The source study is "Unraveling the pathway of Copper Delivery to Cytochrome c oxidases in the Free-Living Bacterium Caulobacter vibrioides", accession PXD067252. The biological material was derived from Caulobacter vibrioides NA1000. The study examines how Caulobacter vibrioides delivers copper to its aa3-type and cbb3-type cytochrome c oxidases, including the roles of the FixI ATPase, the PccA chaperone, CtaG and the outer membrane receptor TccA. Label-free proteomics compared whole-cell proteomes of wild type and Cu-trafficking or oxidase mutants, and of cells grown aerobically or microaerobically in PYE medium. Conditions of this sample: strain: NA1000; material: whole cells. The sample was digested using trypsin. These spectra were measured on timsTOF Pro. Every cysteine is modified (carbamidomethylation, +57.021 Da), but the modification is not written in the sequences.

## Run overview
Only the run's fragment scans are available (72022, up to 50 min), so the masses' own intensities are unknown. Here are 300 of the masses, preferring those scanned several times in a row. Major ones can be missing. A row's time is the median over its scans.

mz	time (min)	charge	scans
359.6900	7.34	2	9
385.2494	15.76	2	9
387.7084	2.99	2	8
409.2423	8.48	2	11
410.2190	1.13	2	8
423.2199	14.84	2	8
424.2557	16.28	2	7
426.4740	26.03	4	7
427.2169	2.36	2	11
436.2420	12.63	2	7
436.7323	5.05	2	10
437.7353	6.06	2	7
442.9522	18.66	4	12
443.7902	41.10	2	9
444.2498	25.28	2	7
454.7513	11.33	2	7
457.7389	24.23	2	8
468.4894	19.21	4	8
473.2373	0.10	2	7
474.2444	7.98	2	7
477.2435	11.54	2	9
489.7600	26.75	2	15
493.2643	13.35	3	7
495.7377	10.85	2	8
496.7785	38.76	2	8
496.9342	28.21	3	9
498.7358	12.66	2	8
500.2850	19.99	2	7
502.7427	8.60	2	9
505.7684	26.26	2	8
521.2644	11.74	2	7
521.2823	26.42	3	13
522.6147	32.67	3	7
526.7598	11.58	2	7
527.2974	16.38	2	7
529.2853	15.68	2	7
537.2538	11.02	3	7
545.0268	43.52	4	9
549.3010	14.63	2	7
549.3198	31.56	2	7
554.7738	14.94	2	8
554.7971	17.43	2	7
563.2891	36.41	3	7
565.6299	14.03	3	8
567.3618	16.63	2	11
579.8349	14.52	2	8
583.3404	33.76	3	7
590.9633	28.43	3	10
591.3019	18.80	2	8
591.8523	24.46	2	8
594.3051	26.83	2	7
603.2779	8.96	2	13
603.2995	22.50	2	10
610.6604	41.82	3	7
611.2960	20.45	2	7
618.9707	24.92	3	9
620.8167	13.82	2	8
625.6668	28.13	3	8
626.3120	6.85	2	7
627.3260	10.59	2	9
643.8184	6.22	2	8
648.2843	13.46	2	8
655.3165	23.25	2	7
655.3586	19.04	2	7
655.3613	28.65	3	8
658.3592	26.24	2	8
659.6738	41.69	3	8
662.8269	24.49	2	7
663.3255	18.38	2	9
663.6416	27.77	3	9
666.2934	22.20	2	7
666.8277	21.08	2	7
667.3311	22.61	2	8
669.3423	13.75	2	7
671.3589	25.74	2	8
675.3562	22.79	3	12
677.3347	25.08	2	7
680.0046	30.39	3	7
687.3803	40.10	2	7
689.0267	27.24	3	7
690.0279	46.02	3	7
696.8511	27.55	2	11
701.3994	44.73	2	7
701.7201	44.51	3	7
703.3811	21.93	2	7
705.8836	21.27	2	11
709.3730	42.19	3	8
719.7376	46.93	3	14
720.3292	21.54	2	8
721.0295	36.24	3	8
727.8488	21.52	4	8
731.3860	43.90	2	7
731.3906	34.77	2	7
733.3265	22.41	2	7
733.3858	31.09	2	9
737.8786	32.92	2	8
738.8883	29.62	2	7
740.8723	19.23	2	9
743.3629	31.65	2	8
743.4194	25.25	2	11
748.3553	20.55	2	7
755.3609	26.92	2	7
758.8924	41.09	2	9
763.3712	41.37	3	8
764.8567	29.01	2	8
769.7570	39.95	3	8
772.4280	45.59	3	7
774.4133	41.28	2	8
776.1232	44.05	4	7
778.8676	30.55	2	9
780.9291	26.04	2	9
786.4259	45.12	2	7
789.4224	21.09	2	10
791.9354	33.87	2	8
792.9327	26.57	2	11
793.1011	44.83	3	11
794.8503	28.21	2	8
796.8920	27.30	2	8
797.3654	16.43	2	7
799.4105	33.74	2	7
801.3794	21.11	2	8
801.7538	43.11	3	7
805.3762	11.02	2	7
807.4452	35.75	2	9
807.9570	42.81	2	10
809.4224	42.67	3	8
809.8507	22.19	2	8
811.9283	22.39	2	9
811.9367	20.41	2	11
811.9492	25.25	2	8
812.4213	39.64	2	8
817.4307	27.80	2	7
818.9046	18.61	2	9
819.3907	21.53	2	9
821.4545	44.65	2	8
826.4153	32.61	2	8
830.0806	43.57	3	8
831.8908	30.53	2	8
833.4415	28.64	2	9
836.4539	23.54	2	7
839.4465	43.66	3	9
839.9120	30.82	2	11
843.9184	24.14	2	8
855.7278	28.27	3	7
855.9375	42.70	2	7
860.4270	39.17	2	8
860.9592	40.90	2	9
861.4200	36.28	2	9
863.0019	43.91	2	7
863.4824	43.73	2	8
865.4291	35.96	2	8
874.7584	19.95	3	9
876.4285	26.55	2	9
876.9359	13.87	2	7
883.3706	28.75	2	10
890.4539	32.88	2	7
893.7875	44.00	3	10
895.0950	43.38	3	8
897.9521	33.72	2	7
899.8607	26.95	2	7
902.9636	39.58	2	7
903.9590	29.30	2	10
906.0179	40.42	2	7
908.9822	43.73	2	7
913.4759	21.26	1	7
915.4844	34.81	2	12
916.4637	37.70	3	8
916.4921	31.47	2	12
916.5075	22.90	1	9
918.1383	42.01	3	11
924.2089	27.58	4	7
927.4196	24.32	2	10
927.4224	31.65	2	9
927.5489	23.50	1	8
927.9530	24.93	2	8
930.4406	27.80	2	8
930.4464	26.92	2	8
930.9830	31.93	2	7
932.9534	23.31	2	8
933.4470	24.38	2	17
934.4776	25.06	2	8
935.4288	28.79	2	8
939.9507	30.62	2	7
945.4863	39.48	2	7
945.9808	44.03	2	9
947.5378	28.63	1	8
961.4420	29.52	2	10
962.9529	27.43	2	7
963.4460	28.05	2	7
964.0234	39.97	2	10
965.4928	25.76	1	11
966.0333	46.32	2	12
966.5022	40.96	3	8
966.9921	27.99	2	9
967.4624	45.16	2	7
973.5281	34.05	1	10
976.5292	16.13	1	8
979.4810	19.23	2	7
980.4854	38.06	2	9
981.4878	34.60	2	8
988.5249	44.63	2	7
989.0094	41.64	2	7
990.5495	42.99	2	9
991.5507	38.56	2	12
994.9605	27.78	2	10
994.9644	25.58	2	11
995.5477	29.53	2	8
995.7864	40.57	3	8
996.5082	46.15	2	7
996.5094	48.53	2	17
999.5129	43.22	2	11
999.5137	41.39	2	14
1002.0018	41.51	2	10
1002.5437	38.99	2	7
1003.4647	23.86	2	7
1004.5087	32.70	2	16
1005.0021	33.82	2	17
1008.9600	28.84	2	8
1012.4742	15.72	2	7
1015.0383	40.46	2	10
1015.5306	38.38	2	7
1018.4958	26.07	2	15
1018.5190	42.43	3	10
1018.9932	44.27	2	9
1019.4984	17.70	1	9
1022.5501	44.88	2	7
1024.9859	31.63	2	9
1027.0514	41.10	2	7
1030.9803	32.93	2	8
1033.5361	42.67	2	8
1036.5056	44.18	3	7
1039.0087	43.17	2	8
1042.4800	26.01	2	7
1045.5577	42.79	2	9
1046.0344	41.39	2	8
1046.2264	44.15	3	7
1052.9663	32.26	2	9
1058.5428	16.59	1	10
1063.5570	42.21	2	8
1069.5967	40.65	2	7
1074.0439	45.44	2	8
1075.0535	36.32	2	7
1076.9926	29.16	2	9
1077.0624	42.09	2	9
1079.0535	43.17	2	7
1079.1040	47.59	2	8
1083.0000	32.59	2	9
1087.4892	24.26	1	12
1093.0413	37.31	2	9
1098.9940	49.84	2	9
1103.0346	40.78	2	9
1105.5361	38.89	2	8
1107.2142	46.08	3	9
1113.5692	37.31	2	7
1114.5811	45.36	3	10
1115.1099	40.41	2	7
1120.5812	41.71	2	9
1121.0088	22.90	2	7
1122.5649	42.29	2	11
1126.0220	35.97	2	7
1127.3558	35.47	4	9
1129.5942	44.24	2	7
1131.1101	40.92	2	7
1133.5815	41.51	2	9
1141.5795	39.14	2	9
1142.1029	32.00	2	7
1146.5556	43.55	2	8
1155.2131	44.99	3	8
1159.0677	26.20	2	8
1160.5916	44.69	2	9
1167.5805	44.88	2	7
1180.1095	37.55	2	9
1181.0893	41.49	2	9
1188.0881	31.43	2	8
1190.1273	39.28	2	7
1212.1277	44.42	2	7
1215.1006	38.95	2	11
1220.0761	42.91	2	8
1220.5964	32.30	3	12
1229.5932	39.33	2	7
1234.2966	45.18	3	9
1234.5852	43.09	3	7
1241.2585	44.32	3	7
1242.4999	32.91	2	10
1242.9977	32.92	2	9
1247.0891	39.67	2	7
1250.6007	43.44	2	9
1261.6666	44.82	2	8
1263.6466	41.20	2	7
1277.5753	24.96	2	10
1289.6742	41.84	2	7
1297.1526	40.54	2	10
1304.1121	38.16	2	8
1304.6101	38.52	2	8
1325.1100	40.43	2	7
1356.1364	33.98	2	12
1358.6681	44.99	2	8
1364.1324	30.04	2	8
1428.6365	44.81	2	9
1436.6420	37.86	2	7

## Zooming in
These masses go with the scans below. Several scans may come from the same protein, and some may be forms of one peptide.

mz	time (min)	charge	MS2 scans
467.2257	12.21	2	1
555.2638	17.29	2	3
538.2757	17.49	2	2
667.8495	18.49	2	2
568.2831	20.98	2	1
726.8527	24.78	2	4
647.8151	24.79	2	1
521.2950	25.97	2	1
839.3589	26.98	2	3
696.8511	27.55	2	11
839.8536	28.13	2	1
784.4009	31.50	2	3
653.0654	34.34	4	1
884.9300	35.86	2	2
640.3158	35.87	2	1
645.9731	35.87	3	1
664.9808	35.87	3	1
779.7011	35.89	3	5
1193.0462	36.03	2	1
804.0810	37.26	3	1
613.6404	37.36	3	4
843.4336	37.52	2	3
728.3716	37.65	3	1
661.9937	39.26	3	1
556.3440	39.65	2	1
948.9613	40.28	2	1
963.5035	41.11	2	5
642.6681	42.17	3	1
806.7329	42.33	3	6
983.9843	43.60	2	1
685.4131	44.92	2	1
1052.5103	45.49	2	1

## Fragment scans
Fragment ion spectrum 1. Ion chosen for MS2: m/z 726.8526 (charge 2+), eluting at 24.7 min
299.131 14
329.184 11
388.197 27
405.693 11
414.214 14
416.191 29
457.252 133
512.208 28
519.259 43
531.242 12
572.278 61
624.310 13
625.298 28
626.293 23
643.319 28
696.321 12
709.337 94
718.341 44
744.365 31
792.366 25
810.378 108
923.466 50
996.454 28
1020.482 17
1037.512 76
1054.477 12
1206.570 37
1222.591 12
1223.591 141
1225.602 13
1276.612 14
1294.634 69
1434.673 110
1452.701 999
Proposed sequence: SAAWNLTHDGPQR
Confidence in the match: 99%
Protein: Multimodular transpeptidase-transglycosylase PbpX (pbpX, A0A0H3C6C5)
Explained peaks: {"329.184": "int NLT", "388.197": "a4", "405.693": "y7^2+", "414.214": "int WNL", "416.191": "b4", "457.252": "y4", "519.259": "y9^2+", "572.278": "y5", "626.293": "b6-NH3", "643.319": "b6", "709.337": "y6", "718.341": "precursor-NH3^2+", "744.365": "b7", "792.366": "y7-H2O", "810.378": "y7", "923.466": "y8", "996.454": "b9", "1020.482": "y9-NH3", "1037.512": "y9", "1206.570": "y10-NH3", "1223.591": "y10", "1276.612": "y11-H2O", "1294.634": "y11", "1452.701": "precursor"}

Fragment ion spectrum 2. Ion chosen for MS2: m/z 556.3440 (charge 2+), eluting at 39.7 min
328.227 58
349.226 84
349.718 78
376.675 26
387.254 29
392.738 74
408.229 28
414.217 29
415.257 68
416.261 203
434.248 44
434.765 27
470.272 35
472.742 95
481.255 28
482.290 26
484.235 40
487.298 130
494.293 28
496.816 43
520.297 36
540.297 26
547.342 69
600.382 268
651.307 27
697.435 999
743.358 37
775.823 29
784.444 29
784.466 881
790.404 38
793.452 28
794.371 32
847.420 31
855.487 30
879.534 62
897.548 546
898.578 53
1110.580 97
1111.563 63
Proposed sequence: TLLSPLAAGLR
Confidence in the match: 99%
Protein: Alpha/beta hydrolase superfamily protein (CCNA_00360, A0A0H3C6M5)
Explained peaks: {"328.227": "b3", "349.226": "y7^2+", "392.738": "y8^2+", "415.257": "b4", "416.261": "y4", "470.272": "y5-NH3", "487.298": "y5", "494.293": "b5-H2O", "496.816": "y10-H2O^2+", "547.342": "precursor-H2O^2+", "600.382": "y6", "697.435": "y7", "784.466": "y8", "879.534": "y9-H2O", "897.548": "y9"}

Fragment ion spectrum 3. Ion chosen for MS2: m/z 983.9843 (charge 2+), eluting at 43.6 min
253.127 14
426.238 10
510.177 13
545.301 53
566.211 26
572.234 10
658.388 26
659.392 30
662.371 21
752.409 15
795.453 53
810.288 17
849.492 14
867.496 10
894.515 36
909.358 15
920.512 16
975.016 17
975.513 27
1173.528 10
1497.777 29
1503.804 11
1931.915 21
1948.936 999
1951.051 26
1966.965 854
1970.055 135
Proposed sequence: QPEDGGQDVFVHIAAVER
Confidence in the match: 90%
Protein: Cold shock protein (cspC, D9HP82)
Explained peaks: {"510.177": "b5-NH3", "545.301": "y5", "566.211": "b6-H2O", "658.388": "y6", "795.453": "y7", "810.288": "b8-NH3", "894.515": "y8", "909.358": "b9-NH3", "1497.777": "y14", "1966.965": "precursor"}

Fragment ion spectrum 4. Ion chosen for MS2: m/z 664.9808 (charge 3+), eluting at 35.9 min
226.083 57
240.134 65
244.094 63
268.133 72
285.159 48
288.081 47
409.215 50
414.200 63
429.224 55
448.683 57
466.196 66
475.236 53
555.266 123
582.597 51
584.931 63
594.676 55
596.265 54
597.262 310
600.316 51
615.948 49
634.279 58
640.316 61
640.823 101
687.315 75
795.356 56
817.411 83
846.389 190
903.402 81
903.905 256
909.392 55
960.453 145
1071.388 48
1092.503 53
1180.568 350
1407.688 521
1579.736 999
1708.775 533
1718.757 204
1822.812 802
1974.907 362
Proposed sequence: GLNEGDQVAYELEEDRR
Confidence in the match: 99%
Protein: Cold shock protein (cspC, D9HP82)
Explained peaks: {"226.083": "int NE-H2O", "244.094": "int NE", "268.133": "b3-NH3", "285.159": "b3", "409.215": "y6^2+", "414.200": "b4", "429.224": "y3-NH3", "555.266": "y8^2+", "640.316": "y10^2+", "687.315": "y5-NH3", "795.356": "b8-H2O", "817.411": "y6", "846.389": "y14-NH3^2+", "903.402": "y15-NH3^2+", "1092.503": "y8-NH3", "1180.568": "y9", "1407.688": "y11", "1579.736": "y13", "1708.775": "y14", "1822.812": "y15"}

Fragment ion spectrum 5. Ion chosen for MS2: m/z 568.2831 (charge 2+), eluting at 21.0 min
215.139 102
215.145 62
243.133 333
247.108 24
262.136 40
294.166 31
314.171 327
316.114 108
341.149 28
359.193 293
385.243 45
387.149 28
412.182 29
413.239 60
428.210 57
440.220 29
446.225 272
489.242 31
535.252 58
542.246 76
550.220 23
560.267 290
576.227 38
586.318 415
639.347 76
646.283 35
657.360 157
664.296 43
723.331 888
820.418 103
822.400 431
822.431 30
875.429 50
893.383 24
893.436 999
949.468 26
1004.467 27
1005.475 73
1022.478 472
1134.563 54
Proposed sequence: IEAVYNSPDK
Confidence in the match: 99%
Protein: Peptidyl-dipeptidase DCP (CCNA_03816, A0A0H3CG38)
Explained peaks: {"215.139": "a2", "243.133": "b2", "314.171": "b3", "359.193": "y3", "385.243": "a4", "413.239": "b4", "428.210": "y4-H2O", "446.225": "y4", "560.267": "y5", "723.331": "y6", "822.400": "y7", "875.429": "y8-H2O", "893.436": "y8", "1004.467": "y9-H2O", "1022.478": "y9"}
Probably mixed in: DAEYAPGADVK/2 at m/z 568.27, with b3 316.114, y6 586.318, y7 657.360, y8 820.418, y9 949.468

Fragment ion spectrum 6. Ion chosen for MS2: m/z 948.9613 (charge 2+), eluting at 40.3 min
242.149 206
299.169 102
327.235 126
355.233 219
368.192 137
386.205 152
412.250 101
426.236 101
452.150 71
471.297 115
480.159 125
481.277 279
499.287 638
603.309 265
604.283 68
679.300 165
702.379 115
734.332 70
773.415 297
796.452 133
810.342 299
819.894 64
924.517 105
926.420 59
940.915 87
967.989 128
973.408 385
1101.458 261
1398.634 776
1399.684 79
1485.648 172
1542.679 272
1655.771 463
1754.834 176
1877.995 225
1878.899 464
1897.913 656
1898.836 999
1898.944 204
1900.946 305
Proposed sequence: AAVIGSPSLQYMNQMMR
Confidence in the match: 99%
Protein: Multimodular transpeptidase-transglycosylase PbpX (pbpX, A0A0H3C6C5)
Explained peaks: {"242.149": "b3", "355.233": "b4", "412.250": "b5", "426.236": "int PSLQ", "481.277": "b6-H2O", "499.287": "b6", "679.300": "y5", "734.332": "y12-H2O^2+", "796.452": "b9", "810.342": "y6", "924.517": "b10", "973.408": "y7", "1101.458": "y8", "1398.634": "y11", "1485.648": "y12", "1542.679": "y13", "1655.771": "y14", "1754.834": "y15"}
Probably mixed in: M[Oxidation]SMNPFCEIAVEEAVR/2 at m/z 949.92, with b4 480.159, y5 603.309, y6 702.379, y7 773.415

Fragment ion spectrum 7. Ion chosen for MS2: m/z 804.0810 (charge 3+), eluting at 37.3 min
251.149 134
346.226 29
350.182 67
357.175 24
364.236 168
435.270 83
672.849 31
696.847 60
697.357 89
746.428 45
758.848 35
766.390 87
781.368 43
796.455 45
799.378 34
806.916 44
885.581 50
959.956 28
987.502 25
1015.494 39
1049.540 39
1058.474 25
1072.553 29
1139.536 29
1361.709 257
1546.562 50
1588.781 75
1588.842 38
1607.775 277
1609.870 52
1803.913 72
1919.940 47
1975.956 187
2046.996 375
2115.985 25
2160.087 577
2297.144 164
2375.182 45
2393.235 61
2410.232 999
Proposed sequence: LHLAGDVDIDPDKFEREELAK
Confidence in the match: 90%
Protein: Peptidyl-dipeptidase DCP (CCNA_03816, A0A0H3CG38)
Explained peaks: {"251.149": "b2", "346.226": "b3-H2O", "357.175": "int LAGD", "364.236": "b3", "435.270": "b4", "672.849": "y11-NH3^2+", "766.390": "y20^3+", "959.956": "y16^2+", "1015.494": "y18-NH3^2+", "1049.540": "b10", "1361.709": "y11", "1803.913": "y15", "1975.956": "y17", "2046.996": "y18", "2160.087": "y19", "2297.144": "y20", "2410.232": "precursor"}

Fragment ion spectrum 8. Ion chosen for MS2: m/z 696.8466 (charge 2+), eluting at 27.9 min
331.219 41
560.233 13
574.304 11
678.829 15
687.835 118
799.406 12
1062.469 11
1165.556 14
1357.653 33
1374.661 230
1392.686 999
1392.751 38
Proposed sequence: QVGYELEQDRR
Confidence in the match: 90%
Protein: Cold shock protein (cspC, D9HP82)
Explained peaks: {"331.219": "y2", "560.233": "b5-NH3", "574.304": "y4", "687.835": "precursor-H2O^2+", "799.406": "y6-NH3", "1062.469": "b9", "1165.556": "y9", "1392.686": "precursor"}

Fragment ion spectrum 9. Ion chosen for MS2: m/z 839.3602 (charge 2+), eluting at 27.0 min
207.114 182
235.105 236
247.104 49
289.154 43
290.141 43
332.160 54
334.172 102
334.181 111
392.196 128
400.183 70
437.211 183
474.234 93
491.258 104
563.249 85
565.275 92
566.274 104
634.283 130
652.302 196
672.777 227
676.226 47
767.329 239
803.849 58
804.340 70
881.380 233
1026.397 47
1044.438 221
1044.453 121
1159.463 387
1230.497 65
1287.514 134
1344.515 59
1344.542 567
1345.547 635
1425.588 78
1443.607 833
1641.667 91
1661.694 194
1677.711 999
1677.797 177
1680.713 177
Proposed sequence: AYVGGADYNDSQFDR
Confidence in the match: 99%
Protein: Multimodular transpeptidase-transglycosylase PbpX (pbpX, A0A0H3C6C5)
Explained peaks: {"207.114": "a2", "235.105": "b2", "290.141": "y2", "334.172": "b3", "437.211": "y3", "565.275": "y4", "634.283": "b7", "652.302": "y5", "672.777": "y12^2+", "767.329": "y6", "803.849": "y14^2+", "881.380": "y7", "1026.397": "b10", "1044.438": "y8", "1159.463": "y9", "1230.497": "y10", "1287.514": "y11", "1344.542": "y12", "1345.547": "y12 isotope", "1425.588": "y13-H2O", "1443.607": "y13", "1677.711": "precursor"}

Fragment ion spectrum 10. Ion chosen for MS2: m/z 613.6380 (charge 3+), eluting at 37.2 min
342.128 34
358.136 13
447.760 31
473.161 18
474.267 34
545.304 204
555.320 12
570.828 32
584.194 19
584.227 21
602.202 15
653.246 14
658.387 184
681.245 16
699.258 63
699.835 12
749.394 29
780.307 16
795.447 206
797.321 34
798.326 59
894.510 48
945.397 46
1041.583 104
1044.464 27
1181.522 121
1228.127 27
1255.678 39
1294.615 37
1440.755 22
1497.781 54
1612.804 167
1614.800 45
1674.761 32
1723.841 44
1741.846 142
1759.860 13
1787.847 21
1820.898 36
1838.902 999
Against scan 3, this peptide measures about 128.06 Da lighter. Recurring here: that scan's y5, y6, y7, y8 and y14.
Proposed sequence: PEDGGQDVFVHIAAVER
Confidence in the match: 99%
Protein: Cold shock protein (cspC, D9HP82)
Explained peaks: {"342.128": "b3", "358.136": "int DGGQ", "447.760": "y8^2+", "474.267": "y4", "545.304": "y5", "570.828": "y10^2+", "584.227": "b6", "658.387": "y6", "681.245": "b7-H2O", "699.258": "b7", "749.394": "y14^2+", "780.307": "b8-H2O", "795.447": "y7", "798.326": "b8", "894.510": "y8", "945.397": "b9", "1041.583": "y9", "1044.464": "b10", "1181.522": "b11", "1255.678": "y11", "1294.615": "b12", "1440.755": "y13", "1497.781": "y14", "1612.804": "y15", "1723.841": "y16-H2O", "1741.846": "y16", "1838.902": "precursor"}

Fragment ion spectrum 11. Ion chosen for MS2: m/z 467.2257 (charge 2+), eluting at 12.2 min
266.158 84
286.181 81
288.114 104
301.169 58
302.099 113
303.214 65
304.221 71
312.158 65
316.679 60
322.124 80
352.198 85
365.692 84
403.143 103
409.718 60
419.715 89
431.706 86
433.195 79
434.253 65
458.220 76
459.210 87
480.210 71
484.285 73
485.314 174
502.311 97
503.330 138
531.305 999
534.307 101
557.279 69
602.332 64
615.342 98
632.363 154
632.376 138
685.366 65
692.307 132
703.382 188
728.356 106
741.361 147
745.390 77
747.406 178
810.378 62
Proposed sequence: DDATPMKR
Confidence in the match: 99%
Protein: Multimodular transpeptidase-transglycosylase PbpX (pbpX, A0A0H3C6C5)
Explained peaks: {"266.158": "y4^2+", "302.099": "b3", "303.214": "y2", "316.679": "y5^2+", "352.198": "y6^2+", "403.143": "b4", "409.718": "y7^2+", "434.253": "y3", "458.220": "precursor-H2O^2+", "531.305": "y4", "632.363": "y5", "703.382": "y6"}

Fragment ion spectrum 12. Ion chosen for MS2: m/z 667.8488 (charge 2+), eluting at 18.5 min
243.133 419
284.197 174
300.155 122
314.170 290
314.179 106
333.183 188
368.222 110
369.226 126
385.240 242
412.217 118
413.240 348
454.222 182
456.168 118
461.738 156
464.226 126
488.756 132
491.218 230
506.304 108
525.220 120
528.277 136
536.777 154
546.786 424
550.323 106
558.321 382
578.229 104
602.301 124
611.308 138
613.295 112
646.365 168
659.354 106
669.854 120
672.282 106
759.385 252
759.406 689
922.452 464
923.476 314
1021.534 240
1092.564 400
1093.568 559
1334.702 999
Against scan 5, this peptide measures about 199.13 Da heavier. The peaks in common include scan 5's b2, b3 and b4. Shifted by that mass: scan 5's y3 to 558.321 (y5 here), y5 to 759.406 (y7 here), y6 to 922.452 (y8 here), y7 to 1021.534 (y9 here), y8 to 1092.564 (y10 here).
Proposed sequence: IEAVYNSPDKAK
Confidence in the match: 99%
Protein: Peptidyl-dipeptidase DCP (CCNA_03816, A0A0H3CG38)
Explained peaks: {"243.133": "b2", "300.155": "int EAV", "314.170": "b3", "314.179": "y6-H2O^2+", "412.217": "int PDKA", "413.240": "b4", "461.738": "y8^2+", "546.786": "y10^2+", "558.321": "y5", "602.301": "y11-H2O^2+", "611.308": "y11^2+", "759.406": "y7", "922.452": "y8", "1021.534": "y9", "1092.564": "y10"}

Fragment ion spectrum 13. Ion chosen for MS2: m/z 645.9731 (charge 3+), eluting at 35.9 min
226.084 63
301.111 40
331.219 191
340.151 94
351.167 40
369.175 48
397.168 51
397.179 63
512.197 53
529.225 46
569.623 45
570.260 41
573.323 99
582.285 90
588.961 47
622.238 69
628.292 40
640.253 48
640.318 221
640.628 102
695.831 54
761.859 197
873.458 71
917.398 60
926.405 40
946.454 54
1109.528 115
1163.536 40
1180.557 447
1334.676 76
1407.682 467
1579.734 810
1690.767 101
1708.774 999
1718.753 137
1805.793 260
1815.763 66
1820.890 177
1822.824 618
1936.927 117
Relative to scan 4, the neutral mass is about 57.02 Da lighter. The peaks in common include scan 4's y9, y10^2+, y11, y13, y14 and y15.
Proposed sequence: LNEGDQVAYELEEDRR
Confidence in the match: 99%
Protein: Cold shock protein (cspC, D9HP82)
Explained peaks: {"331.219": "y2", "340.151": "b3-NH3", "397.168": "b4-NH3", "512.197": "b5-NH3", "529.225": "b5", "570.260": "y14^3+", "640.253": "b6-NH3", "640.318": "y10^2+", "695.831": "y11-NH3^2+", "761.859": "y12^2+", "946.454": "y7", "1109.528": "y8", "1163.536": "y9-NH3", "1180.557": "y9", "1407.682": "y11", "1579.734": "y13", "1690.767": "y14-H2O", "1708.774": "y14", "1805.793": "y15-NH3", "1822.824": "y15"}

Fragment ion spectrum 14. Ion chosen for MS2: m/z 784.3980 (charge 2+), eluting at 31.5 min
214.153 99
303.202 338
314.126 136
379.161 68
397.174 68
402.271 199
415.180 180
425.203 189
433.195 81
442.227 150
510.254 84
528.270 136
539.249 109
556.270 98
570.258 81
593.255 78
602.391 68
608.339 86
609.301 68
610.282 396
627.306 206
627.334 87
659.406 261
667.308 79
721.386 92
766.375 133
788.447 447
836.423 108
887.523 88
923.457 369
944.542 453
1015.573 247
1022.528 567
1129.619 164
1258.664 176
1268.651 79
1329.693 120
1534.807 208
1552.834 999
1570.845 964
Proposed sequence: ETTTIVSNNSNFIK
Confidence in the match: 90%
Protein: Peptidyl-dipeptidase DCP (CCNA_03816, A0A0H3CG38)
Explained peaks: {"415.180": "b4-H2O", "433.195": "b4", "528.270": "b5-H2O", "608.339": "y5", "627.334": "b6-H2O", "836.423": "y7", "923.457": "y8", "1022.528": "y9"}

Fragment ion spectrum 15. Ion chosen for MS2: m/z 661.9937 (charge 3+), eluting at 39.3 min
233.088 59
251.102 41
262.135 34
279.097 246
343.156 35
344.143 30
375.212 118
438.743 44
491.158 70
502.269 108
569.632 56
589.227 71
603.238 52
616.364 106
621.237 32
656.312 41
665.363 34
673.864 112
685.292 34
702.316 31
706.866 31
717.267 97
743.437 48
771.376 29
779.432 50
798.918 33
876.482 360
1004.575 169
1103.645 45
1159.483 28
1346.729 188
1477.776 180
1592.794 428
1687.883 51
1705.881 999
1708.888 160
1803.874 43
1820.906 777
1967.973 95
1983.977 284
Proposed sequence: YDLDMNEVKPYLQLDK
Confidence in the match: 99%
Protein: Peptidyl-dipeptidase DCP (CCNA_03816, A0A0H3CG38)
Explained peaks: {"251.102": "a2", "279.097": "b2", "344.143": "int DLD", "438.743": "y7^2+", "616.364": "y5", "673.864": "y11^2+", "779.432": "y6", "876.482": "y7", "1004.575": "y8", "1103.645": "y9", "1346.729": "y11", "1477.776": "y12", "1592.794": "y13", "1687.883": "y14-H2O", "1705.881": "y14", "1803.874": "y15-NH3", "1820.906": "y15", "1983.977": "precursor"}

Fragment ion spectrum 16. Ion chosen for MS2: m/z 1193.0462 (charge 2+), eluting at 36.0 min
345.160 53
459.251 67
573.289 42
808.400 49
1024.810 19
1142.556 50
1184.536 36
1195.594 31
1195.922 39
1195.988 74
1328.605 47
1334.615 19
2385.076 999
Proposed sequence: LACAPAWEASNYAAQAHDPWR
Confidence in the match: 60%
Protein: Alpha/beta hydrolase superfamily protein (CCNA_00360, A0A0H3C6M5), if the peptide is right
Explained peaks: {"345.160": "b3", "573.289": "y4", "1184.536": "precursor-NH3^2+", "1328.605": "y11", "2385.076": "precursor"}

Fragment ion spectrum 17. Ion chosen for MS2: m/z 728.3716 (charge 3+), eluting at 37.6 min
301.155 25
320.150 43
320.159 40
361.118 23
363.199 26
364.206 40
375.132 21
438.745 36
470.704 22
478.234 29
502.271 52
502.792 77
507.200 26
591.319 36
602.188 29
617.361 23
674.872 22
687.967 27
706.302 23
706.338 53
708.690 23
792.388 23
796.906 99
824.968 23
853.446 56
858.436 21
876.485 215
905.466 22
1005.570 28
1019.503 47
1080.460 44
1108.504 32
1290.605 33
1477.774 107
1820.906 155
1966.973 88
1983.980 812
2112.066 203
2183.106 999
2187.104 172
Relative to scan 15, this peptide measures about 199.13 Da heavier. Shared peaks include scan 15's y7, y7^2+, y12 and y15. Shifted by that mass: that scan's b2 to 478.234 (b4 here).
Proposed sequence: AKYDLDMNEVKPYLQLDK
Confidence in the match: 99%
Protein: Peptidyl-dipeptidase DCP (CCNA_03816, A0A0H3CG38)
Explained peaks: {"361.118": "int DMN", "363.199": "b3", "375.132": "int MNE", "438.745": "y7^2+", "478.234": "b4", "502.792": "y8^2+", "591.319": "b5", "706.338": "b6", "796.906": "y13^2+", "853.446": "y14^2+", "876.485": "y7", "1080.460": "b9", "1290.605": "b11-NH3", "1477.774": "y12", "1820.906": "y15", "1966.973": "y16-NH3", "1983.980": "y16", "2112.066": "y17", "2183.106": "precursor"}

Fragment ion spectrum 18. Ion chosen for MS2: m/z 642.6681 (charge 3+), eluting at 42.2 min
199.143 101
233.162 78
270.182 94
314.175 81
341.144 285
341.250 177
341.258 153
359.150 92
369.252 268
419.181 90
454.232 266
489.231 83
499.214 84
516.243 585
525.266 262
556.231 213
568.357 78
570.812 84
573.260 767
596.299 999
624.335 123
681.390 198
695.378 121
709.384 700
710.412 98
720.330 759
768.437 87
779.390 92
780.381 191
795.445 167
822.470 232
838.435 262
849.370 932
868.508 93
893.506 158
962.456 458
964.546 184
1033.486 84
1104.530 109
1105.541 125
Proposed sequence: VVAVPGGEIAALEFGPEDR
Confidence in the match: 99%
Protein: Alpha/beta hydrolase superfamily protein (CCNA_00360, A0A0H3C6M5)
Explained peaks: {"199.143": "b2", "270.182": "b3", "341.144": "int PGGE", "369.252": "b4", "419.181": "y3", "454.232": "int PGGEI", "499.214": "y4-NH3", "516.243": "y4", "525.266": "int PGGEIA", "556.231": "y5-NH3", "573.260": "y5", "681.390": "a8", "709.384": "b8", "720.330": "y6", "779.390": "y15^2+", "822.470": "b9", "849.370": "y7", "893.506": "b10", "962.456": "y8", "964.546": "b11", "1033.486": "y9", "1104.530": "y10", "1105.541": "y10 isotope"}

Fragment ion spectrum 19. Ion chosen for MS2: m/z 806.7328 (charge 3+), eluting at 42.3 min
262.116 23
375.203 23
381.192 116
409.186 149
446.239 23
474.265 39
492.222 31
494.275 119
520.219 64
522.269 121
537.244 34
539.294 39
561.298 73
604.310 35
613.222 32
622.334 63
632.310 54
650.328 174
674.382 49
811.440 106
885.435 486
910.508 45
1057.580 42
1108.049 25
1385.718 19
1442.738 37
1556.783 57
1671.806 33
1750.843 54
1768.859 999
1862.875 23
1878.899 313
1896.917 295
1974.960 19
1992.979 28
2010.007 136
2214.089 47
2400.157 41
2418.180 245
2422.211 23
Proposed sequence: GFGFIQPDNGGGDVFVHISAVER
Confidence in the match: 99%
Protein: Cold shock protein (cspC, D9HP82)
Explained peaks: {"262.116": "b3", "381.192": "a4", "409.186": "b4", "446.239": "int GFIQ", "474.265": "y4", "494.275": "a5", "522.269": "b5", "561.298": "y5", "622.334": "a6", "650.328": "b6", "674.382": "y6", "811.440": "y7", "910.508": "y8", "1057.580": "y9", "1385.718": "y13", "1442.738": "y14", "1556.783": "y15", "1671.806": "y16", "1750.843": "y17-H2O", "1768.859": "y17", "1878.899": "y18-H2O", "1896.917": "y18", "1992.979": "y19-NH3", "2010.007": "y19", "2214.089": "y21", "2418.180": "precursor"}

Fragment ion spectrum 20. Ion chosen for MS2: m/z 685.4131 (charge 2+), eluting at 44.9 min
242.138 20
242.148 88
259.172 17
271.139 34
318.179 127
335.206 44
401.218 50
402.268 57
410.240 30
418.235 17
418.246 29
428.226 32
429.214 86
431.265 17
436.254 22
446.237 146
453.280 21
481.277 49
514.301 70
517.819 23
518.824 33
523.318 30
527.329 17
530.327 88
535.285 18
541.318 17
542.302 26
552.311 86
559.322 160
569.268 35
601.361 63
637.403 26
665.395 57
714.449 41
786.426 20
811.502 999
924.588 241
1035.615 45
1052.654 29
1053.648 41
Proposed sequence: GFLQLPIAQAALK
Confidence in the match: 99%
Protein: Alpha/beta hydrolase superfamily protein (CCNA_00360, A0A0H3C6M5)
Explained peaks: {"242.148": "int LQ", "271.139": "int AQA", "318.179": "b3", "402.268": "y4", "410.240": "int PIAQ", "418.246": "a4", "428.226": "b4-H2O", "429.214": "b4-NH3", "446.237": "b4", "481.277": "int PIAQA", "530.327": "y5", "541.318": "b5-H2O", "542.302": "b5-NH3", "552.311": "int PIAQAA", "559.322": "b5", "601.361": "y6", "714.449": "y7", "811.502": "y8", "924.588": "y9", "1035.615": "y10-NH3", "1052.654": "y10"}

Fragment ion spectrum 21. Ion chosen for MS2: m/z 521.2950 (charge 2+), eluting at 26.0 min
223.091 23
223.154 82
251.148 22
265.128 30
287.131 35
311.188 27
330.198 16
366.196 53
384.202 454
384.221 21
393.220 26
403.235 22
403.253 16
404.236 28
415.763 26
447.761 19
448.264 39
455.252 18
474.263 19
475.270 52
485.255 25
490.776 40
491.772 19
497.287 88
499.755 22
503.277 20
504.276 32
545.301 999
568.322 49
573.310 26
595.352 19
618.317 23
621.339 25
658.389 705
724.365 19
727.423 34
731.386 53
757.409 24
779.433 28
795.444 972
Relative to scan 10, this peptide measures about 797.32 Da lighter. Shared peaks include that scan's y4, y5, y6, y7 and y8^2+. Shifted by that mass: scan 10's b11 to 384.202 (b3 here), b12 to 497.287 (b4 here).
Proposed sequence: FVHIAAVER
Confidence in the match: 99%
Protein: Cold shock protein (cspC, D9HP82)
Explained peaks: {"223.154": "int HI-CO", "251.148": "int HI", "287.131": "y2-NH3", "366.196": "b3-H2O", "384.202": "b3", "403.235": "y3", "447.761": "y8^2+", "474.263": "y4", "497.287": "b4", "545.301": "y5", "568.322": "b5", "658.389": "y6", "795.444": "y7"}

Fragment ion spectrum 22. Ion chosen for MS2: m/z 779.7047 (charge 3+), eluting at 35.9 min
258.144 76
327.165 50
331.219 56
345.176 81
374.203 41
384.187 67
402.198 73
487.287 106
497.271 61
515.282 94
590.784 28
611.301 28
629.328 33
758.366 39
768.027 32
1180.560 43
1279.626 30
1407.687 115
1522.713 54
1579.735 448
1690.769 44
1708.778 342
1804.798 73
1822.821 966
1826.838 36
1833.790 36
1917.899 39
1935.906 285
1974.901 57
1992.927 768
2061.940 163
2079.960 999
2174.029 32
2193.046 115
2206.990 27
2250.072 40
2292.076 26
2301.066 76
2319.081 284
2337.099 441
Against scan 4, this peptide measures about 344.17 Da heavier. Recurring here: that scan's y9, y11, y13, y14 and y15. Moved by the same mass: that scan's b3 to 629.328 (b7 here), b4 to 758.366 (b8 here).
Proposed sequence: SGLSGLNEGDQVAYELEEDRR
Confidence in the match: 99%
Protein: Cold shock protein (cspC, D9HP82)
Explained peaks: {"258.144": "b3", "327.165": "b4-H2O", "331.219": "y2", "345.176": "b4", "374.203": "a5", "384.187": "b5-H2O", "402.198": "b5", "487.287": "a6", "497.271": "b6-H2O", "515.282": "b6", "590.784": "y9^2+", "629.328": "b7", "758.366": "b8", "1180.560": "y9", "1279.626": "y10", "1407.687": "y11", "1522.713": "y12", "1579.735": "y13", "1690.769": "y14-H2O", "1708.778": "y14", "1804.798": "y15-H2O", "1822.821": "y15", "1917.899": "y16-H2O", "1935.906": "y16", "1974.901": "y17-H2O", "1992.927": "y17", "2061.940": "y18-H2O", "2079.960": "y18", "2193.046": "y19", "2250.072": "y20", "2337.099": "precursor"}

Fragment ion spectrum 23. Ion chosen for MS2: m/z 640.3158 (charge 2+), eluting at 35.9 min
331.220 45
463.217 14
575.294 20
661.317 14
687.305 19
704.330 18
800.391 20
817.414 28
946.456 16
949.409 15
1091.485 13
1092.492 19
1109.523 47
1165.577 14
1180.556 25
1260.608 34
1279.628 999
Compared with scan 13, this peptide measures about 656.28 Da lighter. Recurring here: scan 13's y2, y7, y8 and y9.
Proposed sequence: VAYELEEDRR
Confidence in the match: 99%
Protein: Cold shock protein (cspC, D9HP82)
Explained peaks: {"331.220": "y2", "463.217": "b4", "575.294": "y4", "687.305": "y5-NH3", "704.330": "y5", "800.391": "y6-NH3", "817.414": "y6", "946.456": "y7", "949.409": "b8", "1092.492": "y8-NH3", "1109.523": "y8", "1180.556": "y9", "1279.628": "precursor"}

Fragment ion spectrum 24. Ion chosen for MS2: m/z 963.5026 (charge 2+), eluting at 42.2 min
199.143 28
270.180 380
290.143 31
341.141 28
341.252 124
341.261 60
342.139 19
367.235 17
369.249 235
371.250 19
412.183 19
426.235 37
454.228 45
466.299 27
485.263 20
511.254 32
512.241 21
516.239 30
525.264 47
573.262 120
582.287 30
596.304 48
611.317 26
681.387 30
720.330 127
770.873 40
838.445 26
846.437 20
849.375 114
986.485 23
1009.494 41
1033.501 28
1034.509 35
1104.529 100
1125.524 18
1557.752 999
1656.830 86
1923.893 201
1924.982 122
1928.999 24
The same neutral mass as scan 18, in a different charge state and at about the same time. Recurring here: scan 18's b3, b4, y4, y5, y6, y7, y9 and y10.
Proposed sequence: VVAVPGGEIAALEFGPEDR
Confidence in the match: 99%
Protein: Alpha/beta hydrolase superfamily protein (CCNA_00360, A0A0H3C6M5)
Explained peaks: {"199.143": "b2", "270.180": "b3", "290.143": "y2", "341.252": "a4", "367.235": "int VAVP", "369.249": "b4", "454.228": "int PGGEI", "466.299": "b5", "516.239": "y4", "525.264": "int PGGEIA", "573.262": "y5", "720.330": "y6", "770.873": "y15-NH3^2+", "849.375": "y7", "1033.501": "y9", "1034.509": "y9 isotope", "1104.529": "y10", "1557.752": "y15", "1656.830": "y16"}
Probably mixed in: APDAGVAMAMYNLDESIR/2 at m/z 962.45, with b5 412.183, b6 511.254, b7 582.287, y8 1009.494

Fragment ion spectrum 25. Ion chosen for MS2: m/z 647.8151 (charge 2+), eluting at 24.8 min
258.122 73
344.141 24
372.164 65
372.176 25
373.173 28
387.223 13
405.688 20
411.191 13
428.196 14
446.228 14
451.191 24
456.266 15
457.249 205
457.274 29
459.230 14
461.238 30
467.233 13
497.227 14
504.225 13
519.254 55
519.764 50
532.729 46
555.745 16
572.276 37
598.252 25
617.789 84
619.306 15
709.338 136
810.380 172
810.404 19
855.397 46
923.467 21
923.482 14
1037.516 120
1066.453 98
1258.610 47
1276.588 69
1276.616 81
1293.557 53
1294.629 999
Relative to scan 1, this peptide measures about 158.08 Da lighter. Shared peaks include that scan's y4, y5, y6, y7, y7^2+, y8, y9 and y9^2+. Moved by the same mass: that scan's b4 to 258.122 (b2 here).
Proposed sequence: AWNLTHDGPQR
Confidence in the match: 99%
Protein: Multimodular transpeptidase-transglycosylase PbpX (pbpX, A0A0H3C6C5)
Explained peaks: {"258.122": "b2", "372.164": "b3", "405.688": "y7^2+", "457.249": "y4", "467.233": "b4-H2O", "519.254": "y9^2+", "572.276": "y5", "709.338": "y6", "810.380": "y7", "923.467": "y8", "1037.516": "y9", "1294.629": "precursor"}

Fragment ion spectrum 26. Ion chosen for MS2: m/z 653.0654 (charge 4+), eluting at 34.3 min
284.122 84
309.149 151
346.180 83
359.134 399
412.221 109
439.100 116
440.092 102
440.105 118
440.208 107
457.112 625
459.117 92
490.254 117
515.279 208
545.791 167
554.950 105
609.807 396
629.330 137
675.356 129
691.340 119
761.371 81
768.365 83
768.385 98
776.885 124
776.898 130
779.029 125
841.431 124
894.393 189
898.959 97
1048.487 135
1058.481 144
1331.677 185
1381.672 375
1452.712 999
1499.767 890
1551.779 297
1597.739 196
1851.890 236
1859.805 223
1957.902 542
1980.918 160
Against scan 22, the neutral mass is about 272.14 Da heavier. Shared peaks include scan 22's b6 and b7. Shifted by that mass: that scan's y9 to 1452.712 (y12 here), y10 to 1551.779 (y13 here), y13 to 1851.890 (y16 here), y14 to 1980.918 (y17 here).
Proposed sequence: SGLSGLNEGDQVAYELEEDRRSGK
Confidence in the match: 90%
Protein: Cold shock protein (cspC, D9HP82)
Explained peaks: {"515.279": "b6", "609.807": "y10^2+", "629.330": "b7", "691.340": "y11^2+", "1058.481": "b11", "1381.672": "y11", "1452.712": "y12", "1551.779": "y13", "1851.890": "y16", "1980.918": "y17"}

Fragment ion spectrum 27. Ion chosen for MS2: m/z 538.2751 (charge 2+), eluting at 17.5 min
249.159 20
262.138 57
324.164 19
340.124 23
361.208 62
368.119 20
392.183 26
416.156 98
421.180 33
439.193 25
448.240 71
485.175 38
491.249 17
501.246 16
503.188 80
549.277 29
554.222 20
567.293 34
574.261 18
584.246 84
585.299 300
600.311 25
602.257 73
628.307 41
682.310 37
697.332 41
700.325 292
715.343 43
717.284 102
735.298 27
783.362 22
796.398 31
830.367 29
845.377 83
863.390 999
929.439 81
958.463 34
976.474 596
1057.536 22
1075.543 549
Proposed sequence: VLYDHSVDK
Confidence in the match: 99%
Protein: Multimodular transpeptidase-transglycosylase PbpX (pbpX, A0A0H3C6C5)
Explained peaks: {"262.138": "y2", "324.164": "int HSV", "340.124": "int DHS", "361.208": "y3", "392.183": "int LYD", "416.156": "int YDH", "439.193": "int DHSV", "448.240": "y4", "491.249": "b4", "503.188": "int YDHS", "567.293": "y5-H2O", "585.299": "y5", "600.311": "a5", "628.307": "b5", "682.310": "y6-H2O", "697.332": "b6-H2O", "700.325": "y6", "715.343": "b6", "796.398": "b7-H2O", "845.377": "y7-H2O", "863.390": "y7", "929.439": "b8", "958.463": "y8-H2O", "976.474": "y8", "1075.543": "precursor"}

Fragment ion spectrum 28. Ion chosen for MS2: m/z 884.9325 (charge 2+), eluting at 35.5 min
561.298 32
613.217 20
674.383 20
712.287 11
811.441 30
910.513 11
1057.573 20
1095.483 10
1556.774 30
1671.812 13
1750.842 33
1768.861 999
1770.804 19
Relative to scan 19, the neutral mass is about 649.33 Da lighter. The peaks in common include scan 19's y5, y6, y7, y8, y9, y15 and y16.
Proposed sequence: PDNGGGDVFVHISAVER
Confidence in the match: 99%
Protein: Cold shock protein (cspC, D9HP82)
Explained peaks: {"561.298": "y5", "613.217": "b7", "674.383": "y6", "712.287": "b8", "811.441": "y7", "910.513": "y8", "1057.573": "y9", "1095.483": "b11", "1556.774": "y15", "1671.812": "y16", "1768.861": "precursor"}

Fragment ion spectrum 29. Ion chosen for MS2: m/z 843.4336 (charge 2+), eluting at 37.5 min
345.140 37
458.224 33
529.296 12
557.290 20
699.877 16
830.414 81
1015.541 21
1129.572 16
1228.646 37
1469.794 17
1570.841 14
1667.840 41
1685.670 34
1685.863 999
Proposed sequence: unassigned

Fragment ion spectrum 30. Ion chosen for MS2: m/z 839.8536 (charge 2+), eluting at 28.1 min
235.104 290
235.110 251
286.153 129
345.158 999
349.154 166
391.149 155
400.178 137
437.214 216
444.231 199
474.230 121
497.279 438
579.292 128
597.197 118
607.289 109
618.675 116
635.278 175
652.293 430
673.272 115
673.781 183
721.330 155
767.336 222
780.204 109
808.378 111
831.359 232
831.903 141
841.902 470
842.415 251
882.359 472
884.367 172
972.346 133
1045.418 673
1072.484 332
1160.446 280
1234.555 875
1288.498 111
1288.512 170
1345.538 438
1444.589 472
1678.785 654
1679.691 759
Against scan 9, the neutral mass is about 0.99 Da heavier. The peaks in common include scan 9's b2, y3, y5 and y6. Shifted by that mass: scan 9's y7 to 882.359, y8 to 1045.418, y9 to 1160.446, y11 to 1288.512, y12 to 1345.538.
Proposed sequence: AYVGGADYN[Deamidated]DSQFDR
Confidence in the match: 95%
Protein: Multimodular transpeptidase-transglycosylase PbpX (pbpX, A0A0H3C6C5)
Explained peaks: {"235.110": "b2", "437.214": "y3", "635.278": "y5-NH3", "652.293": "y5", "673.272": "y12^2+", "767.336": "y6", "882.359": "y7", "1045.418": "y8", "1160.446": "y9", "1288.512": "y11", "1345.538": "y12", "1444.589": "y13"}

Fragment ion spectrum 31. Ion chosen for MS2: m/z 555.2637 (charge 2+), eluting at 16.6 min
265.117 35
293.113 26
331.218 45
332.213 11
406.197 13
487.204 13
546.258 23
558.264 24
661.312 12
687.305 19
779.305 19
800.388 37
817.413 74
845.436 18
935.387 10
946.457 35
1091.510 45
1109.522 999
Relative to scan 23, this peptide measures about 170.10 Da lighter. Recurring here: scan 23's y2, y6 and y7. Moved by the same mass: scan 23's b4 to 293.113 (b2 here), b8 to 779.305 (b6 here).
Proposed sequence: YELEEDRR
Confidence in the match: 99%
Protein: Cold shock protein (cspC, D9HP82)
Explained peaks: {"265.117": "a2", "293.113": "b2", "331.218": "y2", "406.197": "b3", "487.204": "int LEED", "546.258": "precursor-H2O^2+", "558.264": "y4-NH3", "687.305": "y5-NH3", "779.305": "b6", "800.388": "y6-NH3", "817.413": "y6", "946.457": "y7", "1109.522": "precursor"}

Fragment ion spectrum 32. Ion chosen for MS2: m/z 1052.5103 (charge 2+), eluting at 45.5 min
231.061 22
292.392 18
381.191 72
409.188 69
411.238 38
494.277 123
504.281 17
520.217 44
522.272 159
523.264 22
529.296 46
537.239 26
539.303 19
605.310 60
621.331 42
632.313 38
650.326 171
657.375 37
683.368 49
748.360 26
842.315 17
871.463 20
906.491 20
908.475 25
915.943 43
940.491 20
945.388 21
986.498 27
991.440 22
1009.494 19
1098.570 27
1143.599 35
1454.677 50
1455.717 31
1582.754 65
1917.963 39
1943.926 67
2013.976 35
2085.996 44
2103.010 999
Proposed sequence: GFGFIQPEDGGQDVFVHIAA
Confidence in the match: 90%
Protein: Cold shock protein (cspC, D9HP82)
Explained peaks: {"381.191": "a4", "409.188": "b4", "411.238": "y4", "494.277": "a5", "522.272": "b5", "632.313": "b6-H2O", "650.326": "b6", "657.375": "y6", "871.463": "y8", "915.943": "b17^2+", "991.440": "b9", "1454.677": "y14", "1582.754": "y15", "1943.926": "b18"}

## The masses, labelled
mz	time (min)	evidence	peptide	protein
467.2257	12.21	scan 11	DDATPMKR	pbpX
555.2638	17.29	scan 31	YELEEDRR	cspC
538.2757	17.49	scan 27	VLYDHSVDK	pbpX
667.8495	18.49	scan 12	IEAVYNSPDKAK	Peptidyl-dipeptidase DCP (A0A0H3CG38)
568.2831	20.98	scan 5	IEAVYNSPDK	Peptidyl-dipeptidase DCP (A0A0H3CG38)
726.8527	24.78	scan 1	SAAWNLTHDGPQR	pbpX
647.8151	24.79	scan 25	AWNLTHDGPQR	pbpX
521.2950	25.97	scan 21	FVHIAAVER	cspC
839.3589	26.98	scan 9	AYVGGADYNDSQFDR	pbpX
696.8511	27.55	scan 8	QVGYELEQDRR	cspC
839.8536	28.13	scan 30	AYVGGADYN[Deamidated]DSQFDR	pbpX
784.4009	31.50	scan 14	ETTTIVSNNSNFIK	Peptidyl-dipeptidase DCP (A0A0H3CG38)
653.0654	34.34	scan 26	SGLSGLNEGDQVAYELEEDRRSGK	cspC
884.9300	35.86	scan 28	PDNGGGDVFVHISAVER	cspC
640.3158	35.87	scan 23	VAYELEEDRR	cspC
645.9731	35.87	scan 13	LNEGDQVAYELEEDRR	cspC
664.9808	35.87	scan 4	GLNEGDQVAYELEEDRR	cspC
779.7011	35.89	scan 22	SGLSGLNEGDQVAYELEEDRR	cspC
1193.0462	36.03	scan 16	LACAPAWEASNYAAQAHDPWR (uncertain)	Alpha/beta hydrolase superfamily protein (A0A0H3C6M5), if the peptide is right
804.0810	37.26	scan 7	LHLAGDVDIDPDKFEREELAK	Peptidyl-dipeptidase DCP (A0A0H3CG38)
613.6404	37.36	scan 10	PEDGGQDVFVHIAAVER	cspC
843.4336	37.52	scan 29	unknown	-
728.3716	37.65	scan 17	AKYDLDMNEVKPYLQLDK	Peptidyl-dipeptidase DCP (A0A0H3CG38)
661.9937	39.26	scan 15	YDLDMNEVKPYLQLDK	Peptidyl-dipeptidase DCP (A0A0H3CG38)
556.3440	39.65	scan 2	TLLSPLAAGLR	Alpha/beta hydrolase superfamily protein (A0A0H3C6M5)
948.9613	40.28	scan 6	AAVIGSPSLQYMNQMMR	pbpX
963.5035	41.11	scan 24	VVAVPGGEIAALEFGPEDR	Alpha/beta hydrolase superfamily protein (A0A0H3C6M5)
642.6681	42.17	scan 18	VVAVPGGEIAALEFGPEDR	Alpha/beta hydrolase superfamily protein (A0A0H3C6M5)
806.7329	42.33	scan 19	GFGFIQPDNGGGDVFVHISAVER	cspC
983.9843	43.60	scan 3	QPEDGGQDVFVHIAAVER	cspC
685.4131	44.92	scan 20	GFLQLPIAQAALK	Alpha/beta hydrolase superfamily protein (A0A0H3C6M5)
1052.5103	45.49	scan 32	GFGFIQPEDGGQDVFVHIAA	cspC

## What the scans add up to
- Scans 1, 6, 9, 11, 25, 27 and 30: 6 peptides of Multimodular transpeptidase-transglycosylase PbpX (pbpX, A0A0H3C6C5). These scans cover residues 119-131, 342-356, 496-504, 508-524 and 573-580 of its 653 residues.
- Scans 2, 18, 20 and 24: 3 peptides of Alpha/beta hydrolase superfamily protein (CCNA_00360, A0A0H3C6M5). These scans cover residues 13-31, 50-60 and 154-166 of its 296 residues. Scan 16 may belong here too.
- Scans 3, 4, 8, 10, 13, 19, 21, 22, 23, 26, 28, 31 and 32: 13 peptides of Cold shock protein (cspC, D9HP82). These scans cover residues 14-60, 121-143 and 154-164 of its 176 residues.
- Scans 5, 7, 12, 14, 15 and 17: 6 peptides of Peptidyl-dipeptidase DCP (CCNA_03816, A0A0H3CG38). These scans cover residues 142-153, 371-388, 461-474 and 584-604 of its 708 residues.